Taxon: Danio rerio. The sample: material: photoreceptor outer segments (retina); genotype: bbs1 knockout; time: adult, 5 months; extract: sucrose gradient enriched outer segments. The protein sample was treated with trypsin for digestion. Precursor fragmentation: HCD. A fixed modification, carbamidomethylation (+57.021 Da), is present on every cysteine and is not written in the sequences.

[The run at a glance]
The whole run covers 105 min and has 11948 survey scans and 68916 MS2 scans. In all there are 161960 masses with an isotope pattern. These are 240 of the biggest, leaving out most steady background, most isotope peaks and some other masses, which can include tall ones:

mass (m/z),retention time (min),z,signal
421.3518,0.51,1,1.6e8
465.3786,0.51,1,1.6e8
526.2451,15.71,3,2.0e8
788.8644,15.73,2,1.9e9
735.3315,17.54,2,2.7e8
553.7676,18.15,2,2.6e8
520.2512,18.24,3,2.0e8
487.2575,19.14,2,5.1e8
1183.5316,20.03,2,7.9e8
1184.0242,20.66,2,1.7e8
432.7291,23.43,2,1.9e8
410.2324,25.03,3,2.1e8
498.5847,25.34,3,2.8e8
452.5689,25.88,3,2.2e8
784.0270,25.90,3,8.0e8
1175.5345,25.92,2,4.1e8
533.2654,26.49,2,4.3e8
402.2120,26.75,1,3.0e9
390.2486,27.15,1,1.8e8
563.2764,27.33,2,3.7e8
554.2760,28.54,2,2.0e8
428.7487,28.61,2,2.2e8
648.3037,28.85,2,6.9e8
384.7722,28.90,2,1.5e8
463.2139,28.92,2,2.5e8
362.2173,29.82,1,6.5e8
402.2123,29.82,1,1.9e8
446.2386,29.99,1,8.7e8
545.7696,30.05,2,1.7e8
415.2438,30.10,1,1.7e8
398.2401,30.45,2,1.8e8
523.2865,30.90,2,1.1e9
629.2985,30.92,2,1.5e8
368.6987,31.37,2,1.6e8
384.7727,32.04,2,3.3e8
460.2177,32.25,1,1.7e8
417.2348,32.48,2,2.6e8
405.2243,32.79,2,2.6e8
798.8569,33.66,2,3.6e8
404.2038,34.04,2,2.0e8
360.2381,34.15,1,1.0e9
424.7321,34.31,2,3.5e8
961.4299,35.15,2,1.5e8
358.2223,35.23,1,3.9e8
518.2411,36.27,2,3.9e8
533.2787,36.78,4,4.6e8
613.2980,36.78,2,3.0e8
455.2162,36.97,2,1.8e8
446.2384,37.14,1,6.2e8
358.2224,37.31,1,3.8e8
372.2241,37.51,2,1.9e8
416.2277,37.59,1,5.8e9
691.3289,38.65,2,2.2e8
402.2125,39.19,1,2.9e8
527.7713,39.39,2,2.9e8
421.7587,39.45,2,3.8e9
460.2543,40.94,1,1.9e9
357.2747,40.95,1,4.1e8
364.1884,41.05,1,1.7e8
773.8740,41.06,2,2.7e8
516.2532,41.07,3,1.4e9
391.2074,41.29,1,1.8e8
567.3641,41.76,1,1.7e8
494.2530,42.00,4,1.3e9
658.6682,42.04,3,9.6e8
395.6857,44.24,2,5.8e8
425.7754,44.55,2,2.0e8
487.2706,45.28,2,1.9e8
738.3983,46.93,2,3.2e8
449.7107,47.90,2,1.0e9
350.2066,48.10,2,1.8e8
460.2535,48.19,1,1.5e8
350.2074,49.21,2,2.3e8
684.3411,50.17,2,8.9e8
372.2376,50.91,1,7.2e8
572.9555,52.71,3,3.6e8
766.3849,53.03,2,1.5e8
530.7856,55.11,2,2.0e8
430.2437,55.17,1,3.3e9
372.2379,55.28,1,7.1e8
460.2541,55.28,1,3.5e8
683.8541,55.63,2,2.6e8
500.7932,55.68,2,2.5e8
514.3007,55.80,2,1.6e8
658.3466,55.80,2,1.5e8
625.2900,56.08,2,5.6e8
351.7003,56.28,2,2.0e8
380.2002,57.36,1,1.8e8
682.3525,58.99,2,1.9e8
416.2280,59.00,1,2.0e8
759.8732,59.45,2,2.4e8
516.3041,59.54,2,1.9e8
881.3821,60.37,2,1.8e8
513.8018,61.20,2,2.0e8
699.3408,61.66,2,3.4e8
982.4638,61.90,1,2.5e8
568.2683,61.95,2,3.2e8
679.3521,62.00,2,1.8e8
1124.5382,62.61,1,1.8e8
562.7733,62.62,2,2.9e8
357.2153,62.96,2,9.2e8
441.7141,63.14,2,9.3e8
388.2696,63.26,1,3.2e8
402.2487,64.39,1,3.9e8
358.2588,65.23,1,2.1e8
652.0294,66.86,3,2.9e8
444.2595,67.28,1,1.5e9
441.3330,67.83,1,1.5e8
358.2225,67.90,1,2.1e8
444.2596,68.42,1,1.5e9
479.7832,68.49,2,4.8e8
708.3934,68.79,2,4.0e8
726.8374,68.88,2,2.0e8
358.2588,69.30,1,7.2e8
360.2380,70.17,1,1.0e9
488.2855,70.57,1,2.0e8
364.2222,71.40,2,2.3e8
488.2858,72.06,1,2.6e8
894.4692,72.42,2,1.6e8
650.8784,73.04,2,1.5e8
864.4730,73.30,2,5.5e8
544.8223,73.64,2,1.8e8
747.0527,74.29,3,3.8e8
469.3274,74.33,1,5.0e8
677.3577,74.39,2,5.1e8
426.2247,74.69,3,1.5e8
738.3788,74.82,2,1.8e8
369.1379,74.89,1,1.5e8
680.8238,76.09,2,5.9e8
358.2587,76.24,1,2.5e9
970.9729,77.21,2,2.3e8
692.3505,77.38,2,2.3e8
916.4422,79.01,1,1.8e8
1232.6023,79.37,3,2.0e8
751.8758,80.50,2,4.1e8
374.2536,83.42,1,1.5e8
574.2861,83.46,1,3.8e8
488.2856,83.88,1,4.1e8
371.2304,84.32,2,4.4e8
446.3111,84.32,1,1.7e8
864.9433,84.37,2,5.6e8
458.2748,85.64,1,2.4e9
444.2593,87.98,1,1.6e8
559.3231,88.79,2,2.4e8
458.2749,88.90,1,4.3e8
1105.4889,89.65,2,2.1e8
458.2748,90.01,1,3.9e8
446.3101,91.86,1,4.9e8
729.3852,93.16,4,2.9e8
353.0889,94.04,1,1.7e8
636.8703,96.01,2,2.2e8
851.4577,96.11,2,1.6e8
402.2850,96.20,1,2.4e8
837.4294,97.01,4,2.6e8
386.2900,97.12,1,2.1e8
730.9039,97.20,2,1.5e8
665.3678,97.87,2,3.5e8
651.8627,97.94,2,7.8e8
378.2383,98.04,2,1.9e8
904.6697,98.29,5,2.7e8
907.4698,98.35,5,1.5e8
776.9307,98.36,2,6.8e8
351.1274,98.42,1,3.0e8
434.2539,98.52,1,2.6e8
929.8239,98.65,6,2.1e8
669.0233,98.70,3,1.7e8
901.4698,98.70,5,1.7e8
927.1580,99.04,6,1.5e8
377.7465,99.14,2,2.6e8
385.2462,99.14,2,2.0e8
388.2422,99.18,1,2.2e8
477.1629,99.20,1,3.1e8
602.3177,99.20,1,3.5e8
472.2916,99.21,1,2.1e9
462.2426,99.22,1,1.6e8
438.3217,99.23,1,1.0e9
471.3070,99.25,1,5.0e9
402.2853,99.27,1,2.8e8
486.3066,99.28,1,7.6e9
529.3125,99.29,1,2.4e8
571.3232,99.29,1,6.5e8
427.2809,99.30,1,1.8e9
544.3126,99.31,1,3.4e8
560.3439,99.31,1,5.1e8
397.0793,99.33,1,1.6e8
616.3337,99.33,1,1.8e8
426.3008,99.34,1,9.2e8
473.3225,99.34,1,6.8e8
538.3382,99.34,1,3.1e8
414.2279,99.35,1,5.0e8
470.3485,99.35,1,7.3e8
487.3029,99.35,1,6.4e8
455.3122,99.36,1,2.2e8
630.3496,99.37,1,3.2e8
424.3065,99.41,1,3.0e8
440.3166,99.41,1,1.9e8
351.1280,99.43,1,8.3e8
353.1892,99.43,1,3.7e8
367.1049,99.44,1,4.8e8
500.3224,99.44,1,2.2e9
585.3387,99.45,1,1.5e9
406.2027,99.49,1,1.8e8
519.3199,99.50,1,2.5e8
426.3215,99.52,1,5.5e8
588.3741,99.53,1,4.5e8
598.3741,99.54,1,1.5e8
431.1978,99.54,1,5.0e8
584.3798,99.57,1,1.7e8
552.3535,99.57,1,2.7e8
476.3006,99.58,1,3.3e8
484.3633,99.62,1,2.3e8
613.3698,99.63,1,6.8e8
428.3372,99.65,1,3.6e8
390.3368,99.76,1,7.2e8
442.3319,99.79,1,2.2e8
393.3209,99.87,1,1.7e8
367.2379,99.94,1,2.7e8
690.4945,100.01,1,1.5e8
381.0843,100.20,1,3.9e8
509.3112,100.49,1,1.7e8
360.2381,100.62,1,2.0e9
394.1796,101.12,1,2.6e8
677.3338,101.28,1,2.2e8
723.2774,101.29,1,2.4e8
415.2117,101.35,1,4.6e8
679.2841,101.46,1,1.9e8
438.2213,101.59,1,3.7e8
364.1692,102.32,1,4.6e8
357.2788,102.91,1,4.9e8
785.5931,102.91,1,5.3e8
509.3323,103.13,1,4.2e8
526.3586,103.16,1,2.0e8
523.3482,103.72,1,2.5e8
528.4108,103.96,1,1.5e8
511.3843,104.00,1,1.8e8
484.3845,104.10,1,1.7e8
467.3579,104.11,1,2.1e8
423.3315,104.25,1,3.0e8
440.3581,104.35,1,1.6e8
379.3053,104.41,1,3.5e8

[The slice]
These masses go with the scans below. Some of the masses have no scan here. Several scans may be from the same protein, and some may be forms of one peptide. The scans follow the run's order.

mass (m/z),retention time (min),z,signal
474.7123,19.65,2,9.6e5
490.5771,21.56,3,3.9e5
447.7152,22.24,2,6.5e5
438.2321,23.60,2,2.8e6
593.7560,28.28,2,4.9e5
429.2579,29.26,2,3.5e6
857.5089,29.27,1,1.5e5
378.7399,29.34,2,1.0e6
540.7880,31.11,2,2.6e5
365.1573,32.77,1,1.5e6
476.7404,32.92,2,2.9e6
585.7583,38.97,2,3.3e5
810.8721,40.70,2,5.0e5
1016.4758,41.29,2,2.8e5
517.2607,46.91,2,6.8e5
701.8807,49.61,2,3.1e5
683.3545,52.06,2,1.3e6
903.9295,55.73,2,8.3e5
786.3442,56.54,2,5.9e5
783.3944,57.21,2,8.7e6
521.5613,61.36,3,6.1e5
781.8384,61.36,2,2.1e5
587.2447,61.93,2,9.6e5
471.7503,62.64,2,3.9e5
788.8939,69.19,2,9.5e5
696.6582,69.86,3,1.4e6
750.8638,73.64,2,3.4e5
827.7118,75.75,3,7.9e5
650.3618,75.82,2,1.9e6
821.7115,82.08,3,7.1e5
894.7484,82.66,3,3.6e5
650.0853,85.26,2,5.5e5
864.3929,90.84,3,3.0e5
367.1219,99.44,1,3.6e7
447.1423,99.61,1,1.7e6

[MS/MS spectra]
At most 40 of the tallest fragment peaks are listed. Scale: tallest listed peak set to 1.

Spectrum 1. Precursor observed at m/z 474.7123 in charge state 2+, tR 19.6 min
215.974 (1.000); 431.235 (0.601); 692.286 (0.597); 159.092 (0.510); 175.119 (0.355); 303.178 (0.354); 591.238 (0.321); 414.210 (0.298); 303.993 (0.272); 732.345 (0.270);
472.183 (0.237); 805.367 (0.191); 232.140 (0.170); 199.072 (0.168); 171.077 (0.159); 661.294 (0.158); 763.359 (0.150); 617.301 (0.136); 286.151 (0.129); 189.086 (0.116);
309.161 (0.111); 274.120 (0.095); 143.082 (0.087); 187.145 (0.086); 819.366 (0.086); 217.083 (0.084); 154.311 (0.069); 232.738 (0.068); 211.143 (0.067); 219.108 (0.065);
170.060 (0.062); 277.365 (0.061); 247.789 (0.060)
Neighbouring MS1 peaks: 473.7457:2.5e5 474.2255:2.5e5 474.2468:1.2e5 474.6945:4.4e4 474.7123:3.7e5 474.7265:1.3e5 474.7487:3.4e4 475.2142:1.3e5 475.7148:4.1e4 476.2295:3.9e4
Peptide matches:
- ESDWQQR (firm, 99%)
Matched peaks: 159.092 [imm W], 175.119 [y1], 189.086 [a2], 199.072 [b2-H2O], 217.083 [b2], 286.151 [y2-NH3], 303.178 [y2], 309.161 [y4 2+], 414.210 [y3-NH3], 431.235 [y3], 732.345 [y5], 819.366 [y6]

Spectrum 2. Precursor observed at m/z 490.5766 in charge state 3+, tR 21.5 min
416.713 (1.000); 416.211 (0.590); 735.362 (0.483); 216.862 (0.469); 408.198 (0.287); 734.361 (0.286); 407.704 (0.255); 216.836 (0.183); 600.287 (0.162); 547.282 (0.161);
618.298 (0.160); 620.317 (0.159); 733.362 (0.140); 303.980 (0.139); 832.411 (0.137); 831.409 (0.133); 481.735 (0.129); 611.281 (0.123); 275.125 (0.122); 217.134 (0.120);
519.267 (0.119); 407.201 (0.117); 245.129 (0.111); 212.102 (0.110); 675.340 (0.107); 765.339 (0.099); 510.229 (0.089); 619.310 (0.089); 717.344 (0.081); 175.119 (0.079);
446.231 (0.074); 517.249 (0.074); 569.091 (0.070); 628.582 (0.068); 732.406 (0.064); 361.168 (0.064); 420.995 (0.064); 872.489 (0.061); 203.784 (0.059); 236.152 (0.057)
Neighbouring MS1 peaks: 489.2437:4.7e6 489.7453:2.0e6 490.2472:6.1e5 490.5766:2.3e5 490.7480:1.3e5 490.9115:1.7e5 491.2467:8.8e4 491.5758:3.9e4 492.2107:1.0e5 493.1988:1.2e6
Peptide matches:
- HHLETLQTSTM(+15.99)R (good, 90%)
Matched peaks: 175.119 [y1], 212.102 [y3 2+], 275.125 [b2], 361.168 [y6-H2O 2+], 510.229 [y4], 517.249 [b4], 547.282 [y5-CH4SO], 600.287 [b5-H2O], 611.281 [y5], 618.298 [b5], 675.340 [y6-CH4SO], 735.362 [parent 2+]

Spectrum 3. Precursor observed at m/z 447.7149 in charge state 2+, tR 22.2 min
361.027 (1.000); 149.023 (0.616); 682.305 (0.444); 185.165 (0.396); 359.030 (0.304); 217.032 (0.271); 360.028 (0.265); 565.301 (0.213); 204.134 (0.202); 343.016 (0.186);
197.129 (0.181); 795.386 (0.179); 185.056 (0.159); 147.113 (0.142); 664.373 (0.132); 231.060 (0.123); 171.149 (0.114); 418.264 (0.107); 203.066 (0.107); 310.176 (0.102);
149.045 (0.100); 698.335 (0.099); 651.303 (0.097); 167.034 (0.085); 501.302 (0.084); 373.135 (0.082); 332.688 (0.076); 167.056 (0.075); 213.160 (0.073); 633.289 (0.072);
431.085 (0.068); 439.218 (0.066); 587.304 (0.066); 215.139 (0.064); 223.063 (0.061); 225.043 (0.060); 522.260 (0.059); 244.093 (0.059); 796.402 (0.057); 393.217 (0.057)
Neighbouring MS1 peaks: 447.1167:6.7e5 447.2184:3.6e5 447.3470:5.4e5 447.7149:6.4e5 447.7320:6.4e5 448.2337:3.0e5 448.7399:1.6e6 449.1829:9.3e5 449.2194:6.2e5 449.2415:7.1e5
Peptide matches:
- DDVM(+15.99)TIGK (firm, 99%)
Matched peaks: 147.113 [y1], 203.066 [a2], 204.134 [y2], 231.060 [b2], 332.688 [y6 2+], 418.264 [y4], 501.302 [y5-CH4SO], 565.301 [y5], 664.373 [y6]

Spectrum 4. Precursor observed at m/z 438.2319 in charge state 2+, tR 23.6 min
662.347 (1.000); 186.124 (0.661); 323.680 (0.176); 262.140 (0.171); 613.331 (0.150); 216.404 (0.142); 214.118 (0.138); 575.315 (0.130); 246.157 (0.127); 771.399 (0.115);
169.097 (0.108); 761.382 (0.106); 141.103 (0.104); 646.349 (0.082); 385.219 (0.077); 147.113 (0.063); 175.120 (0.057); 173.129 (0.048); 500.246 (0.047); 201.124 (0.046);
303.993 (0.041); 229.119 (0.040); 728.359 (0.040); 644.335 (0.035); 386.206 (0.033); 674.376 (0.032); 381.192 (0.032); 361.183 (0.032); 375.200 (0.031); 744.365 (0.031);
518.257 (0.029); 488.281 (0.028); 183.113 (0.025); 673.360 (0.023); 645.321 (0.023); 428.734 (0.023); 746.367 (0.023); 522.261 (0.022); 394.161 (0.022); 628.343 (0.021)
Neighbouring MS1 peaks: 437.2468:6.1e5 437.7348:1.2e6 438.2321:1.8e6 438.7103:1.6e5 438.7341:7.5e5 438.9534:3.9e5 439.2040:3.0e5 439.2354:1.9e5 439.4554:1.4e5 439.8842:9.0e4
Peptide matches:
- NVSSLEAR (firm, 99%)
Matched peaks: 173.129 [int(SL-CO)], 175.120 [y1], 183.113 [int(SL-H2O)], 186.124 [a2], 201.124 [int(SL)], 214.118 [b2], 246.157 [y2], 375.200 [y3], 488.281 [y4], 575.315 [y5], 644.335 [y6-H2O], 645.321 [y6-NH3], 662.347 [y6]

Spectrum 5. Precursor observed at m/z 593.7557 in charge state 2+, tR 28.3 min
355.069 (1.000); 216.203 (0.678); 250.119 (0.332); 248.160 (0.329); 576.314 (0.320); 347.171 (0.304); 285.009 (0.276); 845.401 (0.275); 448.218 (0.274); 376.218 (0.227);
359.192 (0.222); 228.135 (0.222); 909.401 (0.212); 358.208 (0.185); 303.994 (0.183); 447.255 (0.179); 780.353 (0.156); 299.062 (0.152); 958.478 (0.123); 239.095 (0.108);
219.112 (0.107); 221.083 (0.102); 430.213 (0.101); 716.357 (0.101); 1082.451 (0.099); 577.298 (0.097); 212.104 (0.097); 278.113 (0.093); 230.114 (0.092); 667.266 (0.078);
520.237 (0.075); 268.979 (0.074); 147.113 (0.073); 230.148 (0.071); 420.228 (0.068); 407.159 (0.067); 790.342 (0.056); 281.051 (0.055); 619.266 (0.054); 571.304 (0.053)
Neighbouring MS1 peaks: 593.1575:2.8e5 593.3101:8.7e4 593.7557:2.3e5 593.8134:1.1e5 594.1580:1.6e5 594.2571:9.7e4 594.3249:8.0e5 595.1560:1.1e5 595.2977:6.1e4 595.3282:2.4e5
Peptide matches:
- NYELM(+15.99)ESER (good, 90%)
Matched peaks: 250.119 [a2], 278.113 [b2], 407.159 [b3], 520.237 [b4], 667.266 [b5], 716.357 [y6-CH4SO], 780.353 [y6], 845.401 [y7-CH4SO], 909.401 [y7]

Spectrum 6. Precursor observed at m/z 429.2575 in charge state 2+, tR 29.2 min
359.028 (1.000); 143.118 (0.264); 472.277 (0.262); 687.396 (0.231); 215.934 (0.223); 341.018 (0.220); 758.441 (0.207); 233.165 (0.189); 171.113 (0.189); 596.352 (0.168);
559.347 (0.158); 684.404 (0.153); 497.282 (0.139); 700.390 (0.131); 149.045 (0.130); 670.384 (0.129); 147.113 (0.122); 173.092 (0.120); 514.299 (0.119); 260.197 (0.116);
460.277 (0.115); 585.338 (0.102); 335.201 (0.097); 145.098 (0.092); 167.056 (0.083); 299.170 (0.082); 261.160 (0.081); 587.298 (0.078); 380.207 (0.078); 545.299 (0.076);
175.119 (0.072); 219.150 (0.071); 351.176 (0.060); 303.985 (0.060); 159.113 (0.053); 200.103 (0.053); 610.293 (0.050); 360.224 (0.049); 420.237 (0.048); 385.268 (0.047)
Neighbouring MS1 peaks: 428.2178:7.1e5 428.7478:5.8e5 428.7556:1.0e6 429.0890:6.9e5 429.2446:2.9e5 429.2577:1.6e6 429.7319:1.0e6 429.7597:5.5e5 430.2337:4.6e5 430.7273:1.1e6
Peptide matches:
- VAQVAEIK (firm, 99%)
Matched peaks: 143.118 [a2], 147.113 [y1], 171.113 [b2], 260.197 [y2], 299.170 [b3], 335.201 [y6-H2O 2+], 460.277 [y4], 559.347 [y5], 670.384 [y6-NH3], 758.441 [y7]

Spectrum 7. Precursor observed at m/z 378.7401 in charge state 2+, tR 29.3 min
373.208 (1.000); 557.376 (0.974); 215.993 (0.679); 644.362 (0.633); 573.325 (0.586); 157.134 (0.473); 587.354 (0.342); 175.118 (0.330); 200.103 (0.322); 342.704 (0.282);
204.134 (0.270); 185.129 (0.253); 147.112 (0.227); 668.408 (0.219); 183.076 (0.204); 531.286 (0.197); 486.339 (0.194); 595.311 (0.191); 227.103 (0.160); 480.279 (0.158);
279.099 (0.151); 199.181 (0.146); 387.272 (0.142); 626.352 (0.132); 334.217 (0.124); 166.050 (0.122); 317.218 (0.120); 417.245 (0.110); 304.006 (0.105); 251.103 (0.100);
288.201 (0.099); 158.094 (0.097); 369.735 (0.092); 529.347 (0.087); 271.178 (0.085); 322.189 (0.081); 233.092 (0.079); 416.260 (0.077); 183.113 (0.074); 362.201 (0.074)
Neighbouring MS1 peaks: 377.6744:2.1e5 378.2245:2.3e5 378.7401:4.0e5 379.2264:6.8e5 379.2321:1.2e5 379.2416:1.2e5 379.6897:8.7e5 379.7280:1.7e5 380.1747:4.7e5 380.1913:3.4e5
Peptide matches:
- AQAVVLR (good, 95%)
Matched peaks: 158.094 [y1-NH3], 175.118 [y1], 183.076 [b2-NH3], 200.103 [b2], 271.178 [y2-NH3], 288.201 [y2], 369.735 [parent-H2O 2+], 387.272 [y3], 486.339 [y4], 557.376 [y5], 668.408 [y6-NH3]

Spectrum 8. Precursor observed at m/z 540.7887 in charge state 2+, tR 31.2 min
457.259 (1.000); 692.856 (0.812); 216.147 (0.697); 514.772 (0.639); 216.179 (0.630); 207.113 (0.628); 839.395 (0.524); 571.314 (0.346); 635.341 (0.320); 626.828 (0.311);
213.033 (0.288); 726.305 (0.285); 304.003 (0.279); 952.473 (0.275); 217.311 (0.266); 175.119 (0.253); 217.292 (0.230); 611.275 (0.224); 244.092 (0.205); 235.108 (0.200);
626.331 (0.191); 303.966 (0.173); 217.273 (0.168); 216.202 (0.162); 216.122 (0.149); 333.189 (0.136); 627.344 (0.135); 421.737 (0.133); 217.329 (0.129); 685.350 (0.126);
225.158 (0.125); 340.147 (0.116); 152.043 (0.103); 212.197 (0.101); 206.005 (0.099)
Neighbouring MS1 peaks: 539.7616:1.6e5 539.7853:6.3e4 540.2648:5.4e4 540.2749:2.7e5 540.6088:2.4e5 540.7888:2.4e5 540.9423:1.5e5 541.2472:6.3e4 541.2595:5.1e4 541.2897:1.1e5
Peptide matches:
- KLIDYDSAR (firm, 99%)
Matched peaks: 175.119 [y1], 225.158 [b2-NH3], 333.189 [y3], 611.275 [y5], 726.305 [y6], 839.395 [y7], 952.473 [y8]

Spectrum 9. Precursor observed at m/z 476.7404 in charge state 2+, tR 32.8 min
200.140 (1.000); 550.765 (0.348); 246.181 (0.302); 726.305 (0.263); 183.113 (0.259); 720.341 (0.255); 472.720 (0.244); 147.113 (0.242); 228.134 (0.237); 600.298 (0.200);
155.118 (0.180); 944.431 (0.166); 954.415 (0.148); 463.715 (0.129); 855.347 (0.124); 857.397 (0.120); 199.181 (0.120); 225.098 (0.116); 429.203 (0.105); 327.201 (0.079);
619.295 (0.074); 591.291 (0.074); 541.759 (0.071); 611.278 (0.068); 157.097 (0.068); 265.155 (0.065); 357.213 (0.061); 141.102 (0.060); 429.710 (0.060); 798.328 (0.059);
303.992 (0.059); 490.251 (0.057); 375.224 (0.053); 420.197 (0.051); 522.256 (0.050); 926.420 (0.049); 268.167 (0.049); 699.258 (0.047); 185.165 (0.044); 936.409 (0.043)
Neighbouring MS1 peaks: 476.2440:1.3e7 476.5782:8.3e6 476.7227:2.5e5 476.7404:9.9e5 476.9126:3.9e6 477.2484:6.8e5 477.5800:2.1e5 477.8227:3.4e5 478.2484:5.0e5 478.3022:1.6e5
Peptide matches:
- LIDYDSAR (good, 90%)
Matched peaks: 199.181 [a2], 420.197 [y7 2+], 611.278 [y5], 726.305 [y6]

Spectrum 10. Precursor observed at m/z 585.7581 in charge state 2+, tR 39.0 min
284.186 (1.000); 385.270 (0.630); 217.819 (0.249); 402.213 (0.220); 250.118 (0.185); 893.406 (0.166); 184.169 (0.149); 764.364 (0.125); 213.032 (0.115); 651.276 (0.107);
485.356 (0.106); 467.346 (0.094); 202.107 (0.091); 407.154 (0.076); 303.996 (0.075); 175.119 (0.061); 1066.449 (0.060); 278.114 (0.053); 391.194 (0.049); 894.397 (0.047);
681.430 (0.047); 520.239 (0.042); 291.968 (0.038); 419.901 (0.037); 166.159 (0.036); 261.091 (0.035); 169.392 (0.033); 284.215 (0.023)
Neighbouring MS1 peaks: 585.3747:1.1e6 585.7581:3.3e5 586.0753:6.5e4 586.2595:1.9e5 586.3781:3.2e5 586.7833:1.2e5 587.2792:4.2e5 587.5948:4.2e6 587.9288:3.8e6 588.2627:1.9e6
Compared with scan 5, the neutral mass is about 16.00 Da lighter. The peaks in common include that scan's b2, b3 and b4. Shifted by that mass: scan 5's b5 to 651.276, y6 to 764.364, y7 to 893.406.
Peptide matches:
- NYELMESER (firm, 99%)
Matched peaks: 175.119 [y1], 250.118 [a2], 261.091 [b2-NH3], 278.114 [b2], 391.194 [y3], 407.154 [b3], 520.239 [b4], 651.276 [b5], 764.364 [y6], 893.406 [y7]

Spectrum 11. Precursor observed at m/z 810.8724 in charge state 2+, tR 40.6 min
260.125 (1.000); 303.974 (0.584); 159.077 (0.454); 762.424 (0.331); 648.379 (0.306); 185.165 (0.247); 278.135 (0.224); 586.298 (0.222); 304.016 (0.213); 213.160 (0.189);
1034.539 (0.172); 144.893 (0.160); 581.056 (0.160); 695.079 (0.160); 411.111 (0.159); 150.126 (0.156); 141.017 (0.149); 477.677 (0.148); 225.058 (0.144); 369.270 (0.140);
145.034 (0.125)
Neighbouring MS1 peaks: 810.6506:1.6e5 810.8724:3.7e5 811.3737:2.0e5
Peptide matches: unassigned

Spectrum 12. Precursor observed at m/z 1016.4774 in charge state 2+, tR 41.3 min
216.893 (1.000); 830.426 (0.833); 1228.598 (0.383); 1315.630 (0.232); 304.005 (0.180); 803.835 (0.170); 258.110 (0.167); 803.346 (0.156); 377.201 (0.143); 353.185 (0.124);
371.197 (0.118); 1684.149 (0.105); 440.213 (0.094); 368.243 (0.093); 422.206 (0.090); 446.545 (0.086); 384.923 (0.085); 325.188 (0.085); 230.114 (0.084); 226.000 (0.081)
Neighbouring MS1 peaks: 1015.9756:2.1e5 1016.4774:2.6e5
Peptide matches:
- EQLSEESPDSVPVQETEK as its M+1 isotope (good, 90%)
Matched peaks: 230.114 [a2], 258.110 [b2], 325.188 [int(PVQ)], 353.185 [b3-H2O], 371.197 [b3], 377.201 [y3], 440.213 [b4-H2O], 803.346 [b7], 830.426 [y7], 1228.598 [y11], 1315.630 [y12]

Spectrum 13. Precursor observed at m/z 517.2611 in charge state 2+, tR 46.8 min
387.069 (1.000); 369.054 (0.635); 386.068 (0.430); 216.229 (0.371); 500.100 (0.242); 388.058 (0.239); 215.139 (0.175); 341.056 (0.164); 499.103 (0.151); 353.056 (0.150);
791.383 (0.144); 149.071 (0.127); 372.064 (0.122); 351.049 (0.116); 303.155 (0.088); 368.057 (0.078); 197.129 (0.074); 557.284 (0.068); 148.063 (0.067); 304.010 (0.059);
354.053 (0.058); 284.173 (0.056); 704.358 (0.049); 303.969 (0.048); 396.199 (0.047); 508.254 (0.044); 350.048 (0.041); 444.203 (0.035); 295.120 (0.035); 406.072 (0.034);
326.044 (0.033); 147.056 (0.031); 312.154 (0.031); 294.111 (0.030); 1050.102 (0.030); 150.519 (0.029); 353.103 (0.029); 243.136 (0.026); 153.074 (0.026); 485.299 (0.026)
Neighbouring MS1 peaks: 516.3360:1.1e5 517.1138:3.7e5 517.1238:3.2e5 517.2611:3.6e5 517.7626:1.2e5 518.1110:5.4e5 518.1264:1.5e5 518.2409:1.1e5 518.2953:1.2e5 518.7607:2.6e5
Peptide matches:
- EISFLCHK (good, 90%)
Matched peaks: 215.139 [a2], 243.136 [b2], 284.173 [y2], 312.154 [b3-H2O], 396.199 [y6 2+], 444.203 [y3], 508.254 [parent-H2O 2+], 557.284 [y4], 704.358 [y5], 791.383 [y6]

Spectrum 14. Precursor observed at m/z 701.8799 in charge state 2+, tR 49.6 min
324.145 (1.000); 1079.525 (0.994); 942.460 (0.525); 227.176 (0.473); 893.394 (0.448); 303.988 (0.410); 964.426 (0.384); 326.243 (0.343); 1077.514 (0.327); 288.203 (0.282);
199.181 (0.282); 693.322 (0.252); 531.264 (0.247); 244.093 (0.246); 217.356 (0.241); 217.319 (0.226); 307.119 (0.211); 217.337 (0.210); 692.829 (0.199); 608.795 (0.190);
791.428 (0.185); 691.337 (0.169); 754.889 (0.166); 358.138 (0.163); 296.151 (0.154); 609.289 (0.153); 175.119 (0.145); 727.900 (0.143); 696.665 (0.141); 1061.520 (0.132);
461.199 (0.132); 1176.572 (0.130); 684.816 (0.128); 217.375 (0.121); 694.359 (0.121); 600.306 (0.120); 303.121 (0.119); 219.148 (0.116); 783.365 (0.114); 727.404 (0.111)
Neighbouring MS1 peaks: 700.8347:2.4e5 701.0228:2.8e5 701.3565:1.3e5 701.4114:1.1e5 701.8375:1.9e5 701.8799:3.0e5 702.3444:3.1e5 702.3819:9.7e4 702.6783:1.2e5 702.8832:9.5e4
Peptide matches:
- LIVLASDGSSTPSR (good, 90%)
Matched peaks: 175.119 [y1], 199.181 [a2], 227.176 [b2], 326.243 [b3], 691.337 [y7], 893.394 [y9], 964.426 [y10], 1077.514 [y11], 1176.572 [y12]

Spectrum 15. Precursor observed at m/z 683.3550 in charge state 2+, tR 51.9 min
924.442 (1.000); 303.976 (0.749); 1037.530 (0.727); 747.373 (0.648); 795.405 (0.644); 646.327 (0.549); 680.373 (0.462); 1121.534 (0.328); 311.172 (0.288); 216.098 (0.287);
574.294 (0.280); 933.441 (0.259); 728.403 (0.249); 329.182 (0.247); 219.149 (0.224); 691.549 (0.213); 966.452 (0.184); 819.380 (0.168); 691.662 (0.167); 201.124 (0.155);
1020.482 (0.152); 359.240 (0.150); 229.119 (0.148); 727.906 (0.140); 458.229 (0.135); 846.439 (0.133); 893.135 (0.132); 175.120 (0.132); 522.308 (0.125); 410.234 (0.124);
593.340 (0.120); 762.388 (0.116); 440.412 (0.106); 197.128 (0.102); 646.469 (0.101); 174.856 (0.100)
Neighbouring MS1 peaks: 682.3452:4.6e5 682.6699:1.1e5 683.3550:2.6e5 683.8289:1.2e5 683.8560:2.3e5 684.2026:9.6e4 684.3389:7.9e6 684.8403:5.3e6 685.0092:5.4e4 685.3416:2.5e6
Peptide matches:
- ISQIEDSAYLAR (firm, 99%)
Matched peaks: 175.120 [y1], 201.124 [b2], 216.098 [int(SQ)], 311.172 [b3-H2O], 329.182 [b3], 359.240 [y3], 458.229 [int(SQIE)], 522.308 [y4], 574.294 [y10-H2O 2+], 593.340 [y5], 680.373 [y6], 795.405 [y7], 924.442 [y8], 1037.530 [y9]
Likely co-fragmented peptide: VFTSWTGGGAAASR, charge 2, m/z 684.34; its peaks: 646.327 [y8], 747.373 [y9], 1020.482 [y11], 1121.534 [y12]

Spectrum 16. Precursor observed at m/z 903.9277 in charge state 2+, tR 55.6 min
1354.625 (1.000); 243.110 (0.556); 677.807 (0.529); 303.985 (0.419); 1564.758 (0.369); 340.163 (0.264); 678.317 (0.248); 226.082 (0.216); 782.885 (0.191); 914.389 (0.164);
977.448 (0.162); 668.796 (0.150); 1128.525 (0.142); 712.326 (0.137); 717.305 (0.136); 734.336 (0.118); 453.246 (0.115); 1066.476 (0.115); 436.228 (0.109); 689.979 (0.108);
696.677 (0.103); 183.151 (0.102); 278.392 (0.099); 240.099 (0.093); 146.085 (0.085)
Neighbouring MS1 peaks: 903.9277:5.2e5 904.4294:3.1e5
Peptide matches:
- NQPLPETLSDGESYTR (good, 90%)
Matched peaks: 226.082 [b2-NH3], 243.110 [b2], 340.163 [b3], 453.246 [b4], 668.796 [y12-H2O 2+], 677.807 [y12 2+], 712.326 [y6], 782.885 [y14 2+], 914.389 [y8], 1128.525 [y10], 1354.625 [y12], 1564.758 [y14]

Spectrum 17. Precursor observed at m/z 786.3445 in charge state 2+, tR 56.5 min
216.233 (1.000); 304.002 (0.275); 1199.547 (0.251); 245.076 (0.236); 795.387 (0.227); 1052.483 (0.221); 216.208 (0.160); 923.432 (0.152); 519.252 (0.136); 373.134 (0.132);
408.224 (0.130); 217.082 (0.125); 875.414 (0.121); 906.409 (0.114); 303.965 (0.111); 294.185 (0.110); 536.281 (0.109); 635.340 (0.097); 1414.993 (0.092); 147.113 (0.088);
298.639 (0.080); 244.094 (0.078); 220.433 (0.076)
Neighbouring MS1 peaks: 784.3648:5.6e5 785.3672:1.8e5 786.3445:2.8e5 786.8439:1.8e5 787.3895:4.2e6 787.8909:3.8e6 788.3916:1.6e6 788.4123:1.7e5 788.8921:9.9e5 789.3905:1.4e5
Peptide matches:
- DEQFEQCVQNFK (firm, 99%)
Matched peaks: 147.113 [y1], 217.082 [a2], 245.076 [b2], 294.185 [y2], 373.134 [b3], 408.224 [y3], 519.252 [y4-NH3], 536.281 [y4], 635.340 [y5], 795.387 [y6], 906.409 [y7-NH3], 923.432 [y7], 1052.483 [y8], 1199.547 [y9]

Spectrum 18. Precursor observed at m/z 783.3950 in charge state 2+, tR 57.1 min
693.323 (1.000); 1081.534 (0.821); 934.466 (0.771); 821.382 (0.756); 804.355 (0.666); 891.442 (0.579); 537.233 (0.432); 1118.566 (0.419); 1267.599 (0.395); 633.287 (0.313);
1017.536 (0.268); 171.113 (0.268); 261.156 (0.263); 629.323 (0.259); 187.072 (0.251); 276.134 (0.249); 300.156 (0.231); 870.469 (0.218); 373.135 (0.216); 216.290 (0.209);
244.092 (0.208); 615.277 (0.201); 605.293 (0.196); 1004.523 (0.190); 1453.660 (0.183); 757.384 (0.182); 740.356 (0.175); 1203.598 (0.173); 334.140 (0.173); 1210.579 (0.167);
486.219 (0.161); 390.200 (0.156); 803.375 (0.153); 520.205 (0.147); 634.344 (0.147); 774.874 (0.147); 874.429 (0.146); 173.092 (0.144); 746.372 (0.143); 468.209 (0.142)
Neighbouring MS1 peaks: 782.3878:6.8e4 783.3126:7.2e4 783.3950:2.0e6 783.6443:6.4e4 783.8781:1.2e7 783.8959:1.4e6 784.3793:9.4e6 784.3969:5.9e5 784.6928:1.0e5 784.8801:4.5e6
Peptide matches:
- TAFQNIEQSELGTK (good, 90%)
Matched peaks: 173.092 [b2], 634.344 [y6], 774.874 [parent-NH3 2+], 874.429 [y8-NH3], 891.442 [y8], 1004.523 [y9], 1118.566 [y10]
Likely co-fragmented peptide: IGEGEFIQGVM(+15.99)ENK, charge 2, m/z 783.88; its peaks: 171.113 [b2], 261.156 [y2], 300.156 [b3], 390.200 [y3], 486.219 [b5], 537.233 [y4], 633.287 [b6], 693.323 [y6], 746.372 [b7], 821.382 [y7], 934.466 [y8], 1081.534 [y9], 1210.579 [y10], 1267.599 [y11], 1453.660 [y13]

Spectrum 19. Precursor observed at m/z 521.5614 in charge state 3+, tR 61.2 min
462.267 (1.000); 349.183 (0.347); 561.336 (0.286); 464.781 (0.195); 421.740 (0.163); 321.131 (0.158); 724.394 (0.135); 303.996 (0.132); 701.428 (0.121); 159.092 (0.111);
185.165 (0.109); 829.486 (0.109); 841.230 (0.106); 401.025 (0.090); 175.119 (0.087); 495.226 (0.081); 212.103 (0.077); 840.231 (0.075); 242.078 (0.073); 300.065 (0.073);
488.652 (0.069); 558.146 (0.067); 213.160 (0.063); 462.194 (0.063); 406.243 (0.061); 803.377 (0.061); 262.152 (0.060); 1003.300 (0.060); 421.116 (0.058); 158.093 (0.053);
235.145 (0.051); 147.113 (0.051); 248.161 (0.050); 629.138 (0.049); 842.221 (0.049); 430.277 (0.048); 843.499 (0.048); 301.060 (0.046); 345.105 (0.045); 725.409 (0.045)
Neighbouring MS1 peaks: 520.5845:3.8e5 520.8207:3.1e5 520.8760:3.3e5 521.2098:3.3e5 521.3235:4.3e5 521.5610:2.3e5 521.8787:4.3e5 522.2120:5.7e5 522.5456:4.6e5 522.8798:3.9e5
Peptide matches:
- NCDALWEDFHQK (good, 90%)
Matched peaks: 147.113 [y1], 159.092 [imm W], 495.226 [y7 2+], 803.377 [y6]

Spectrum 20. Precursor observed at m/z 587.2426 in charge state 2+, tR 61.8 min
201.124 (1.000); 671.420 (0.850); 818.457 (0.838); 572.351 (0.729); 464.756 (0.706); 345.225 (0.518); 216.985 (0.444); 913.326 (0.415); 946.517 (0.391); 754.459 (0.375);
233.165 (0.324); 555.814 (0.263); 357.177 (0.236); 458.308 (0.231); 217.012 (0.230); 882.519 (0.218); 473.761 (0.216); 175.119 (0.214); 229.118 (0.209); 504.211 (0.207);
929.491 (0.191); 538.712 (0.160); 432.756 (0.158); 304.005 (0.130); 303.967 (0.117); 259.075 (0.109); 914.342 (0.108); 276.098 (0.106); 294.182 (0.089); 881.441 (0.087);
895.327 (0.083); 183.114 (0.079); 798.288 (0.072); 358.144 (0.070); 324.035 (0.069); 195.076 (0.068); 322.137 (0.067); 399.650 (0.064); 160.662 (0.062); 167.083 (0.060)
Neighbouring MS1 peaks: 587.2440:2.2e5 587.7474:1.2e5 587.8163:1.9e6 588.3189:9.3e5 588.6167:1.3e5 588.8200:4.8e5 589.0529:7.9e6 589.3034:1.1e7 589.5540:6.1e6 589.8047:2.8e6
Peptide matches: none found
Seems to contain ions of: DLQM(+15.99)VNIGLR, charge 2, m/z 587.82; its peaks: 175.119 [y1], 229.118 [b2], 345.225 [y3], 357.177 [b3], 458.308 [y4], 504.211 [b4], 572.351 [y5], 671.420 [y6], 818.457 [y7], 946.517 [y8]

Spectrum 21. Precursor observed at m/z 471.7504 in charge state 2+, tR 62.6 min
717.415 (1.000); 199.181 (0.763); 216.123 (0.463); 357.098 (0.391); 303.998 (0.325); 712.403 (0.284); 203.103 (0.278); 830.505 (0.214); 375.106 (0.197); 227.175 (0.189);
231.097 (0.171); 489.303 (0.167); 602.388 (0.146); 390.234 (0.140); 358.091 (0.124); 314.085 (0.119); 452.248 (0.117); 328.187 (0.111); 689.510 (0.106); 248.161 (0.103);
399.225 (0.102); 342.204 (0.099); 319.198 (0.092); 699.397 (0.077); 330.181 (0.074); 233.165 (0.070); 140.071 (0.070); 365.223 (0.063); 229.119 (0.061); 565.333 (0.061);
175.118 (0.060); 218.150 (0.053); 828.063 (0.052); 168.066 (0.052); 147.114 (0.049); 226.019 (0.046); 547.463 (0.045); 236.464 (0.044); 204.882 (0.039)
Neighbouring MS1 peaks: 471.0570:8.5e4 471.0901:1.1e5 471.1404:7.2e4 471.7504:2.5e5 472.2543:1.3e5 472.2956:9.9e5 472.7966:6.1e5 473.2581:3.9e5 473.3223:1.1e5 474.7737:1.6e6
Peptide matches:
- TEFISFAK (firm, 99%)
Matched peaks: 147.114 [y1], 203.103 [a2], 218.150 [y2], 231.097 [b2], 365.223 [y3], 452.248 [y4], 565.333 [y5], 712.403 [y6]
Likely co-fragmented peptide: LLDIVAATK, charge 2, m/z 472.30; its peaks: 227.175 [b2], 248.161 [y2], 319.198 [y3], 342.204 [b3], 390.234 [y4], 489.303 [y5], 602.388 [y6], 717.415 [y7]

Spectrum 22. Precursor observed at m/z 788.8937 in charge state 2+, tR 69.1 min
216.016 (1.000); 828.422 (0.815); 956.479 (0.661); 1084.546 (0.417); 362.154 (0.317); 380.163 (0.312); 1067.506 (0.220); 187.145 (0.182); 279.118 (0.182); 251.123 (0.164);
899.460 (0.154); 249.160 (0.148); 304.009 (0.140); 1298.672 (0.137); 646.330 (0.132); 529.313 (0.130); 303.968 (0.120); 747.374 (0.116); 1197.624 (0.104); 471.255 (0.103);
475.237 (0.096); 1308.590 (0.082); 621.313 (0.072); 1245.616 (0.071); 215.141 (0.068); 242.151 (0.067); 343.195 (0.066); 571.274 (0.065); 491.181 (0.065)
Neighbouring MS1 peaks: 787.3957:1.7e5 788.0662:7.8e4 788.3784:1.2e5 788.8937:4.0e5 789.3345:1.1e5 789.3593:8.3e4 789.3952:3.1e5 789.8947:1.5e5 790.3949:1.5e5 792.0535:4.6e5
Peptide matches:
- MFTIQGAPSDSGPLR (firm, 99%)
Matched peaks: 187.145 [int(TI-CO)], 215.141 [int(TI)], 242.151 [int(IQ)], 251.123 [a2], 279.118 [b2], 343.195 [int(TIQ)], 362.154 [b3-H2O], 380.163 [b3], 475.237 [b4-H2O], 529.313 [y5], 621.313 [b5], 828.422 [y8], 899.460 [y9], 956.479 [y10], 1067.506 [y11-NH3], 1084.546 [y11], 1197.624 [y12], 1298.672 [y13]

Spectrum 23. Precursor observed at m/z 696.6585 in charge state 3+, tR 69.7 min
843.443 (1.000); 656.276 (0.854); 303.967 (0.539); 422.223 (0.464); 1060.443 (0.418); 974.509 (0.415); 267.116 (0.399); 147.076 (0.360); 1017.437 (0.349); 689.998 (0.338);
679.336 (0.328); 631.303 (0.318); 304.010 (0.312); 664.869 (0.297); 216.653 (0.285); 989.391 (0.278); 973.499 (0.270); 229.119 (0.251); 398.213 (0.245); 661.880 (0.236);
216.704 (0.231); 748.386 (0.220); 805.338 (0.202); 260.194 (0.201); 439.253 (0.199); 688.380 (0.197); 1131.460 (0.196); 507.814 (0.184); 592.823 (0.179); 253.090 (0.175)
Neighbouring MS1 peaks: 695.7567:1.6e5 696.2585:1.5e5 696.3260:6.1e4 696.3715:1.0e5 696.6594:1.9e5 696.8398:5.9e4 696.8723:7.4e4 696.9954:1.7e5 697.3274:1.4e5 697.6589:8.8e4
Peptide matches:
- VETMHDFEAANPDELELK (good, 90%)
Matched peaks: 229.119 [b2], 260.194 [y2], 422.223 [y7 2+], 679.336 [y12-H2O 2+], 843.443 [y7], 989.391 [b8], 1060.443 [b9], 1131.460 [b10]

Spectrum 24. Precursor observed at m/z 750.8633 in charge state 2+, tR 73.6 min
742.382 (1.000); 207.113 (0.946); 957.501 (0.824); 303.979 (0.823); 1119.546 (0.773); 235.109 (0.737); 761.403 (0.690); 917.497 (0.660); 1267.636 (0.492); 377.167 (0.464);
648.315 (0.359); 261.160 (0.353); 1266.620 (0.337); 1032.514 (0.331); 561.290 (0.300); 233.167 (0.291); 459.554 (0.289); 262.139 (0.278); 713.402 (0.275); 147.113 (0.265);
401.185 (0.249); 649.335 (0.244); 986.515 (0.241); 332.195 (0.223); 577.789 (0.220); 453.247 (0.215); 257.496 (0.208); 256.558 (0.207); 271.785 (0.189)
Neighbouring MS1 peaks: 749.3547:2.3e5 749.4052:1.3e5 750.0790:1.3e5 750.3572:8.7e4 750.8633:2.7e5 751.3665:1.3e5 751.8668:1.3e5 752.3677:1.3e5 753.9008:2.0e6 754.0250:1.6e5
Peptide matches:
- AYFSDGVLSGDELK (firm, 99%)
Matched peaks: 147.113 [y1], 207.113 [a2], 235.109 [b2], 561.290 [y5], 648.315 [y6], 761.403 [y7], 917.497 [y9], 1032.514 [y10], 1119.546 [y11], 1266.620 [y12]

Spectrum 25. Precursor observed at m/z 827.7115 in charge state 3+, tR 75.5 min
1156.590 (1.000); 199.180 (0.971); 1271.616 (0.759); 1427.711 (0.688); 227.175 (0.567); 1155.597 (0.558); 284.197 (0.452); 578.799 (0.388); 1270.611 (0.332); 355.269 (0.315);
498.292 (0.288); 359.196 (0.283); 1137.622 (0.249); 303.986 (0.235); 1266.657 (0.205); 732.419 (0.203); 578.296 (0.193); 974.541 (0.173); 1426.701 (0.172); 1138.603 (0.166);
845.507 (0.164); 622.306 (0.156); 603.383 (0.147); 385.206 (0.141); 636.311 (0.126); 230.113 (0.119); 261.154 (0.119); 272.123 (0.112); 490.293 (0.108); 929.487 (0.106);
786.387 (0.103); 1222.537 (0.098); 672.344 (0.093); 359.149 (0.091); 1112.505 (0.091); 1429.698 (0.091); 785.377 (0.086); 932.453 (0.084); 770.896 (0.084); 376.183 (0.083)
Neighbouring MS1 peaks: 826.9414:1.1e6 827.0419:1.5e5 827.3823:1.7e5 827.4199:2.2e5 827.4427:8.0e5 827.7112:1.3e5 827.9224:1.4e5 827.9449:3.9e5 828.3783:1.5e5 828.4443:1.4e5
Peptide matches:
- EM(+15.99)ILHPYETQSDSFYFVDNK as its M+2 isotope (tentative, 60%)
Matched peaks: 261.154 [y2], 359.149 [y3-NH3], 376.183 [y3], 622.306 [b5-H2O], 785.377 [y6], 786.387 [y6 iso1], 932.453 [y7], 1112.505 [b9-H2O]

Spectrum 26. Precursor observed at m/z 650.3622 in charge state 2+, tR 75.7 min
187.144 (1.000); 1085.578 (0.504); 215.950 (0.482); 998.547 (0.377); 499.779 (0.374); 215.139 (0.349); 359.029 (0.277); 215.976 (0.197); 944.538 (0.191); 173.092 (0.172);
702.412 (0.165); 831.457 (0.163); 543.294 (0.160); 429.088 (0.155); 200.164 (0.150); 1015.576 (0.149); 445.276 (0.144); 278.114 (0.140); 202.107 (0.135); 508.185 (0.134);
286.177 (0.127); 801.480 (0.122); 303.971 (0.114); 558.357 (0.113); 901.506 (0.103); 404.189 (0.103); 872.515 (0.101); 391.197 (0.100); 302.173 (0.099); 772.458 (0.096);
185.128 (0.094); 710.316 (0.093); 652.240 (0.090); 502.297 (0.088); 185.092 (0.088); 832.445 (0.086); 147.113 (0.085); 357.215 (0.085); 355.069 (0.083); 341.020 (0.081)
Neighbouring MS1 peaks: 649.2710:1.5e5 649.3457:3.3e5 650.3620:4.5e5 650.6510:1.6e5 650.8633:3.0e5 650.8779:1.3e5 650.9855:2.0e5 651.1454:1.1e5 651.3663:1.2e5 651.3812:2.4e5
Peptide matches:
- TISPEDVLGLQK (firm, 99%)
Matched peaks: 147.113 [y1], 185.092 [int(SP)], 187.144 [a2], 215.139 [b2], 302.173 [b3], 445.276 [y4], 499.779 [y9 2+], 543.294 [y10 2+], 558.357 [y5], 772.458 [y7], 901.506 [y8], 998.547 [y9], 1085.578 [y10]
Likely co-fragmented peptide: TAIAIDTIINQK, charge 2, m/z 650.88; its peaks: 173.092 [b2], 286.177 [b3], 357.215 [b4], 502.297 [y4], 831.457 [y7], 944.538 [y8], 1015.576 [y9]

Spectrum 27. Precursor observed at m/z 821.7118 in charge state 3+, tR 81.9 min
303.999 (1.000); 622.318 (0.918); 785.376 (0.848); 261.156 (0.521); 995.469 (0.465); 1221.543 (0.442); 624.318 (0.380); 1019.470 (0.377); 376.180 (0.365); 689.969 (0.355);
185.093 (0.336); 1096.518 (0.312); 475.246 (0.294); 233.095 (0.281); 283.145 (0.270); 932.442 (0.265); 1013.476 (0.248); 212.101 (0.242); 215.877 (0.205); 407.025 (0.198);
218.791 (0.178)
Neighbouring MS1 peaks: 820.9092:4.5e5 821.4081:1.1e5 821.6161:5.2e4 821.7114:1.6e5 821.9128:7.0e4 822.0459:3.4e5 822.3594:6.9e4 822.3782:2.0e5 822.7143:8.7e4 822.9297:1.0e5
Peptide matches:
- EMILHPYETQSDSFYFVDNK (firm, 99%)
Matched peaks: 233.095 [a2], 261.156 [y2], 376.180 [y3], 475.246 [y4], 622.318 [y5], 624.318 [b5], 785.376 [y6], 932.442 [y7], 995.469 [b8-H2O], 1013.476 [b8], 1019.470 [y8], 1096.518 [b9-H2O], 1221.543 [y10]

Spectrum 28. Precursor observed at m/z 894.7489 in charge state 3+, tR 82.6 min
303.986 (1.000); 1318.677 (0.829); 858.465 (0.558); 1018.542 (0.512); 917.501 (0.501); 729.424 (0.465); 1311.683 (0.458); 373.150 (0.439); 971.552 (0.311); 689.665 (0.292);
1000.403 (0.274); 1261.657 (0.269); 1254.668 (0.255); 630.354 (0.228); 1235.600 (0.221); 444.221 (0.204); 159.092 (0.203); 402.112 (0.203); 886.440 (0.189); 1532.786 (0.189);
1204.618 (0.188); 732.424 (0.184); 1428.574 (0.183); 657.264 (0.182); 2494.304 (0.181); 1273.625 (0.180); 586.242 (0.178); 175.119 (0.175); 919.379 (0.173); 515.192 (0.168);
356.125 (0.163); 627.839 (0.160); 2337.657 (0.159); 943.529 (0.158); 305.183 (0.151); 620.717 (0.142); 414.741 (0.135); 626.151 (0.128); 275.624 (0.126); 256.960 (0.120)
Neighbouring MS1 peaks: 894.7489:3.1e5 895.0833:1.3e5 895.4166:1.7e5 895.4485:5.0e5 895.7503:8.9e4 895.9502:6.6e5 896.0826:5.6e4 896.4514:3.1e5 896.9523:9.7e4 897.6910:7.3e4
Peptide matches:
- FVDDHDEAADQQGPDALEVDNLLR (good, 90%)
Matched peaks: 175.119 [y1], 627.839 [y11 2+], 630.354 [y5], 729.424 [y6], 858.465 [y7], 971.552 [y8], 1000.403 [b9], 1254.668 [y11], 1311.683 [y12], 1428.574 [b13]

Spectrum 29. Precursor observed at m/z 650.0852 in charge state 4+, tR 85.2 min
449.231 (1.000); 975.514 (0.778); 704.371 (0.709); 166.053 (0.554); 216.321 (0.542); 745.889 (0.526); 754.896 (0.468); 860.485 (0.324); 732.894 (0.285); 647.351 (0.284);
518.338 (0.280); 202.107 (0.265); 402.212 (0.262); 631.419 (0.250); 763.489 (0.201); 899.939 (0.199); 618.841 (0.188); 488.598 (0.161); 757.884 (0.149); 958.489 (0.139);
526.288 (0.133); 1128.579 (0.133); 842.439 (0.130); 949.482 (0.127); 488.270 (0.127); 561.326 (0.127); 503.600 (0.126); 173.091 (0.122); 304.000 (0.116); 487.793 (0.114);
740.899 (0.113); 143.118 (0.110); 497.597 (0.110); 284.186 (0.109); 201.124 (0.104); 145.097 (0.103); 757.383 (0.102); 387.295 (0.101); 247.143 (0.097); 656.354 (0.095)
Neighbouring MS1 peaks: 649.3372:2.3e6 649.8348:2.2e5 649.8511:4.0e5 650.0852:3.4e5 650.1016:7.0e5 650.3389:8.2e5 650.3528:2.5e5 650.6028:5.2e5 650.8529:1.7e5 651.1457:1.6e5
Peptide matches: no reliable match

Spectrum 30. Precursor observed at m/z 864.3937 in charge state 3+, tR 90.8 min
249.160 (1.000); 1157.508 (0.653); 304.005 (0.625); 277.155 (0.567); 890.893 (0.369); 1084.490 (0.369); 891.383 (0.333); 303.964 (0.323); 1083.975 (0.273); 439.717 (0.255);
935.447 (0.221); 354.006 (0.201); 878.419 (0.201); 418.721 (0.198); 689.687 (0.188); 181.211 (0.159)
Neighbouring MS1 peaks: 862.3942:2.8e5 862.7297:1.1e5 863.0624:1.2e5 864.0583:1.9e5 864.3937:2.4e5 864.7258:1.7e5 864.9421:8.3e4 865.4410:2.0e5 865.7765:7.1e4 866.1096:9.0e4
Peptide matches:
- IYFGSEIPHMFMDSGPGSSSSAASK as its M+1 isotope (tentative, 60%)
Matched peaks: 249.160 [a2], 277.155 [b2], 439.717 [y10 2+], 878.419 [y10], 890.893 [y18 2+], 935.447 [y11], 1083.975 [y22 2+], 1157.508 [y23 2+]

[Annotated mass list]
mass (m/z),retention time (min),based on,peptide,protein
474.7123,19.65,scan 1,ESDWQQR,amph
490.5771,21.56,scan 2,HHLETLQTSTM(+15.99)R,amph
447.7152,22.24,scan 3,DDVM(+15.99)TIGK,amph
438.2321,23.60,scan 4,NVSSLEAR,amph
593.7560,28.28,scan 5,NYELM(+15.99)ESER,erlin2
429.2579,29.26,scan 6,VAQVAEIK,erlin2
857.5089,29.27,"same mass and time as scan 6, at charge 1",VAQVAEIK,erlin2
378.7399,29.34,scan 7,AQAVVLR,arpc5la
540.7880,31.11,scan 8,KLIDYDSAR,amph
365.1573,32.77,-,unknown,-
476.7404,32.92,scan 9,LIDYDSAR,amph
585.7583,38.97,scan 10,NYELMESER,erlin2
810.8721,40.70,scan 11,unknown,-
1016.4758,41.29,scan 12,EQLSEESPDSVPVQETEK as its M+1 isotope,amph
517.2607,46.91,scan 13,EISFLCHK,amph
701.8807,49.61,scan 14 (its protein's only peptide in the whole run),LIVLASDGSSTPSR,pcdh11 (rests on one peptide)
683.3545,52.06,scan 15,ISQIEDSAYLAR,erlin2
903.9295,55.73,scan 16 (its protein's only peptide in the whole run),NQPLPETLSDGESYTR,slc22a23 (rests on one peptide)
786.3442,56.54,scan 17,DEQFEQCVQNFK,amph
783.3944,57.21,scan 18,TAFQNIEQSELGTK,apoc1
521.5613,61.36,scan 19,NCDALWEDFHQK,amph
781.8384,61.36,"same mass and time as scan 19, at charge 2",NCDALWEDFHQK,amph
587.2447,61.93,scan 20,unknown,-
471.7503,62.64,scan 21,TEFISFAK,dnase2
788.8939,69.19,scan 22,MFTIQGAPSDSGPLR,amph
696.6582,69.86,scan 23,VETMHDFEAANPDELELK,amph
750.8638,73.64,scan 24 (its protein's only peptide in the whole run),AYFSDGVLSGDELK,necab1 (rests on one peptide)
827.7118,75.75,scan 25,EM(+15.99)ILHPYETQSDSFYFVDNK as its M+2 isotope (uncertain),"unc119a2, if the peptide is right"
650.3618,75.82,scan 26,TISPEDVLGLQK,unc119a2
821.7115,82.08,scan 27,EMILHPYETQSDSFYFVDNK,unc119a2
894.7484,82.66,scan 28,FVDDHDEAADQQGPDALEVDNLLR,a variant or close relative of arpc5la
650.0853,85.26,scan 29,unknown,-
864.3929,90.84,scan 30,IYFGSEIPHMFMDSGPGSSSSAASK as its M+1 isotope (uncertain),"erlin2, if the peptide is right"
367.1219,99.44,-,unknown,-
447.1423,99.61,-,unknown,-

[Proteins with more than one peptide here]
- Scans 1, 2, 3, 4, 8, 9, 12, 13, 17, 19, 22 and 23: 12 peptides of Amphiphysin isoform X1 (amph, A0A8M3AXC2). These scans cover residues 36-47, 93-112, 141-161, 208-215, 219-226, 242-256, 1064-1081, 1238-1255 and 1281-1287 of its 1305 residues.
- Scans 5, 6, 10 and 15: 3 peptides of Erlin-2 (erlin2, A3QK16). These scans cover residues 181-189, 220-227 and 241-252 of its 331 residues. Scan 30 may belong here too.
- Scans 7 and 28: 2 peptides of Actin-related protein 2/3 complex subunit 5 (arpc5la, Q6P0D3) or of its close relatives.
- Scans 26 and 27: 2 peptides of Protein unc-119 homolog A (unc119a2, Q1RM42). These scans cover residues 85-96 and 230-249 of its 264 residues. Scan 25 may belong here too.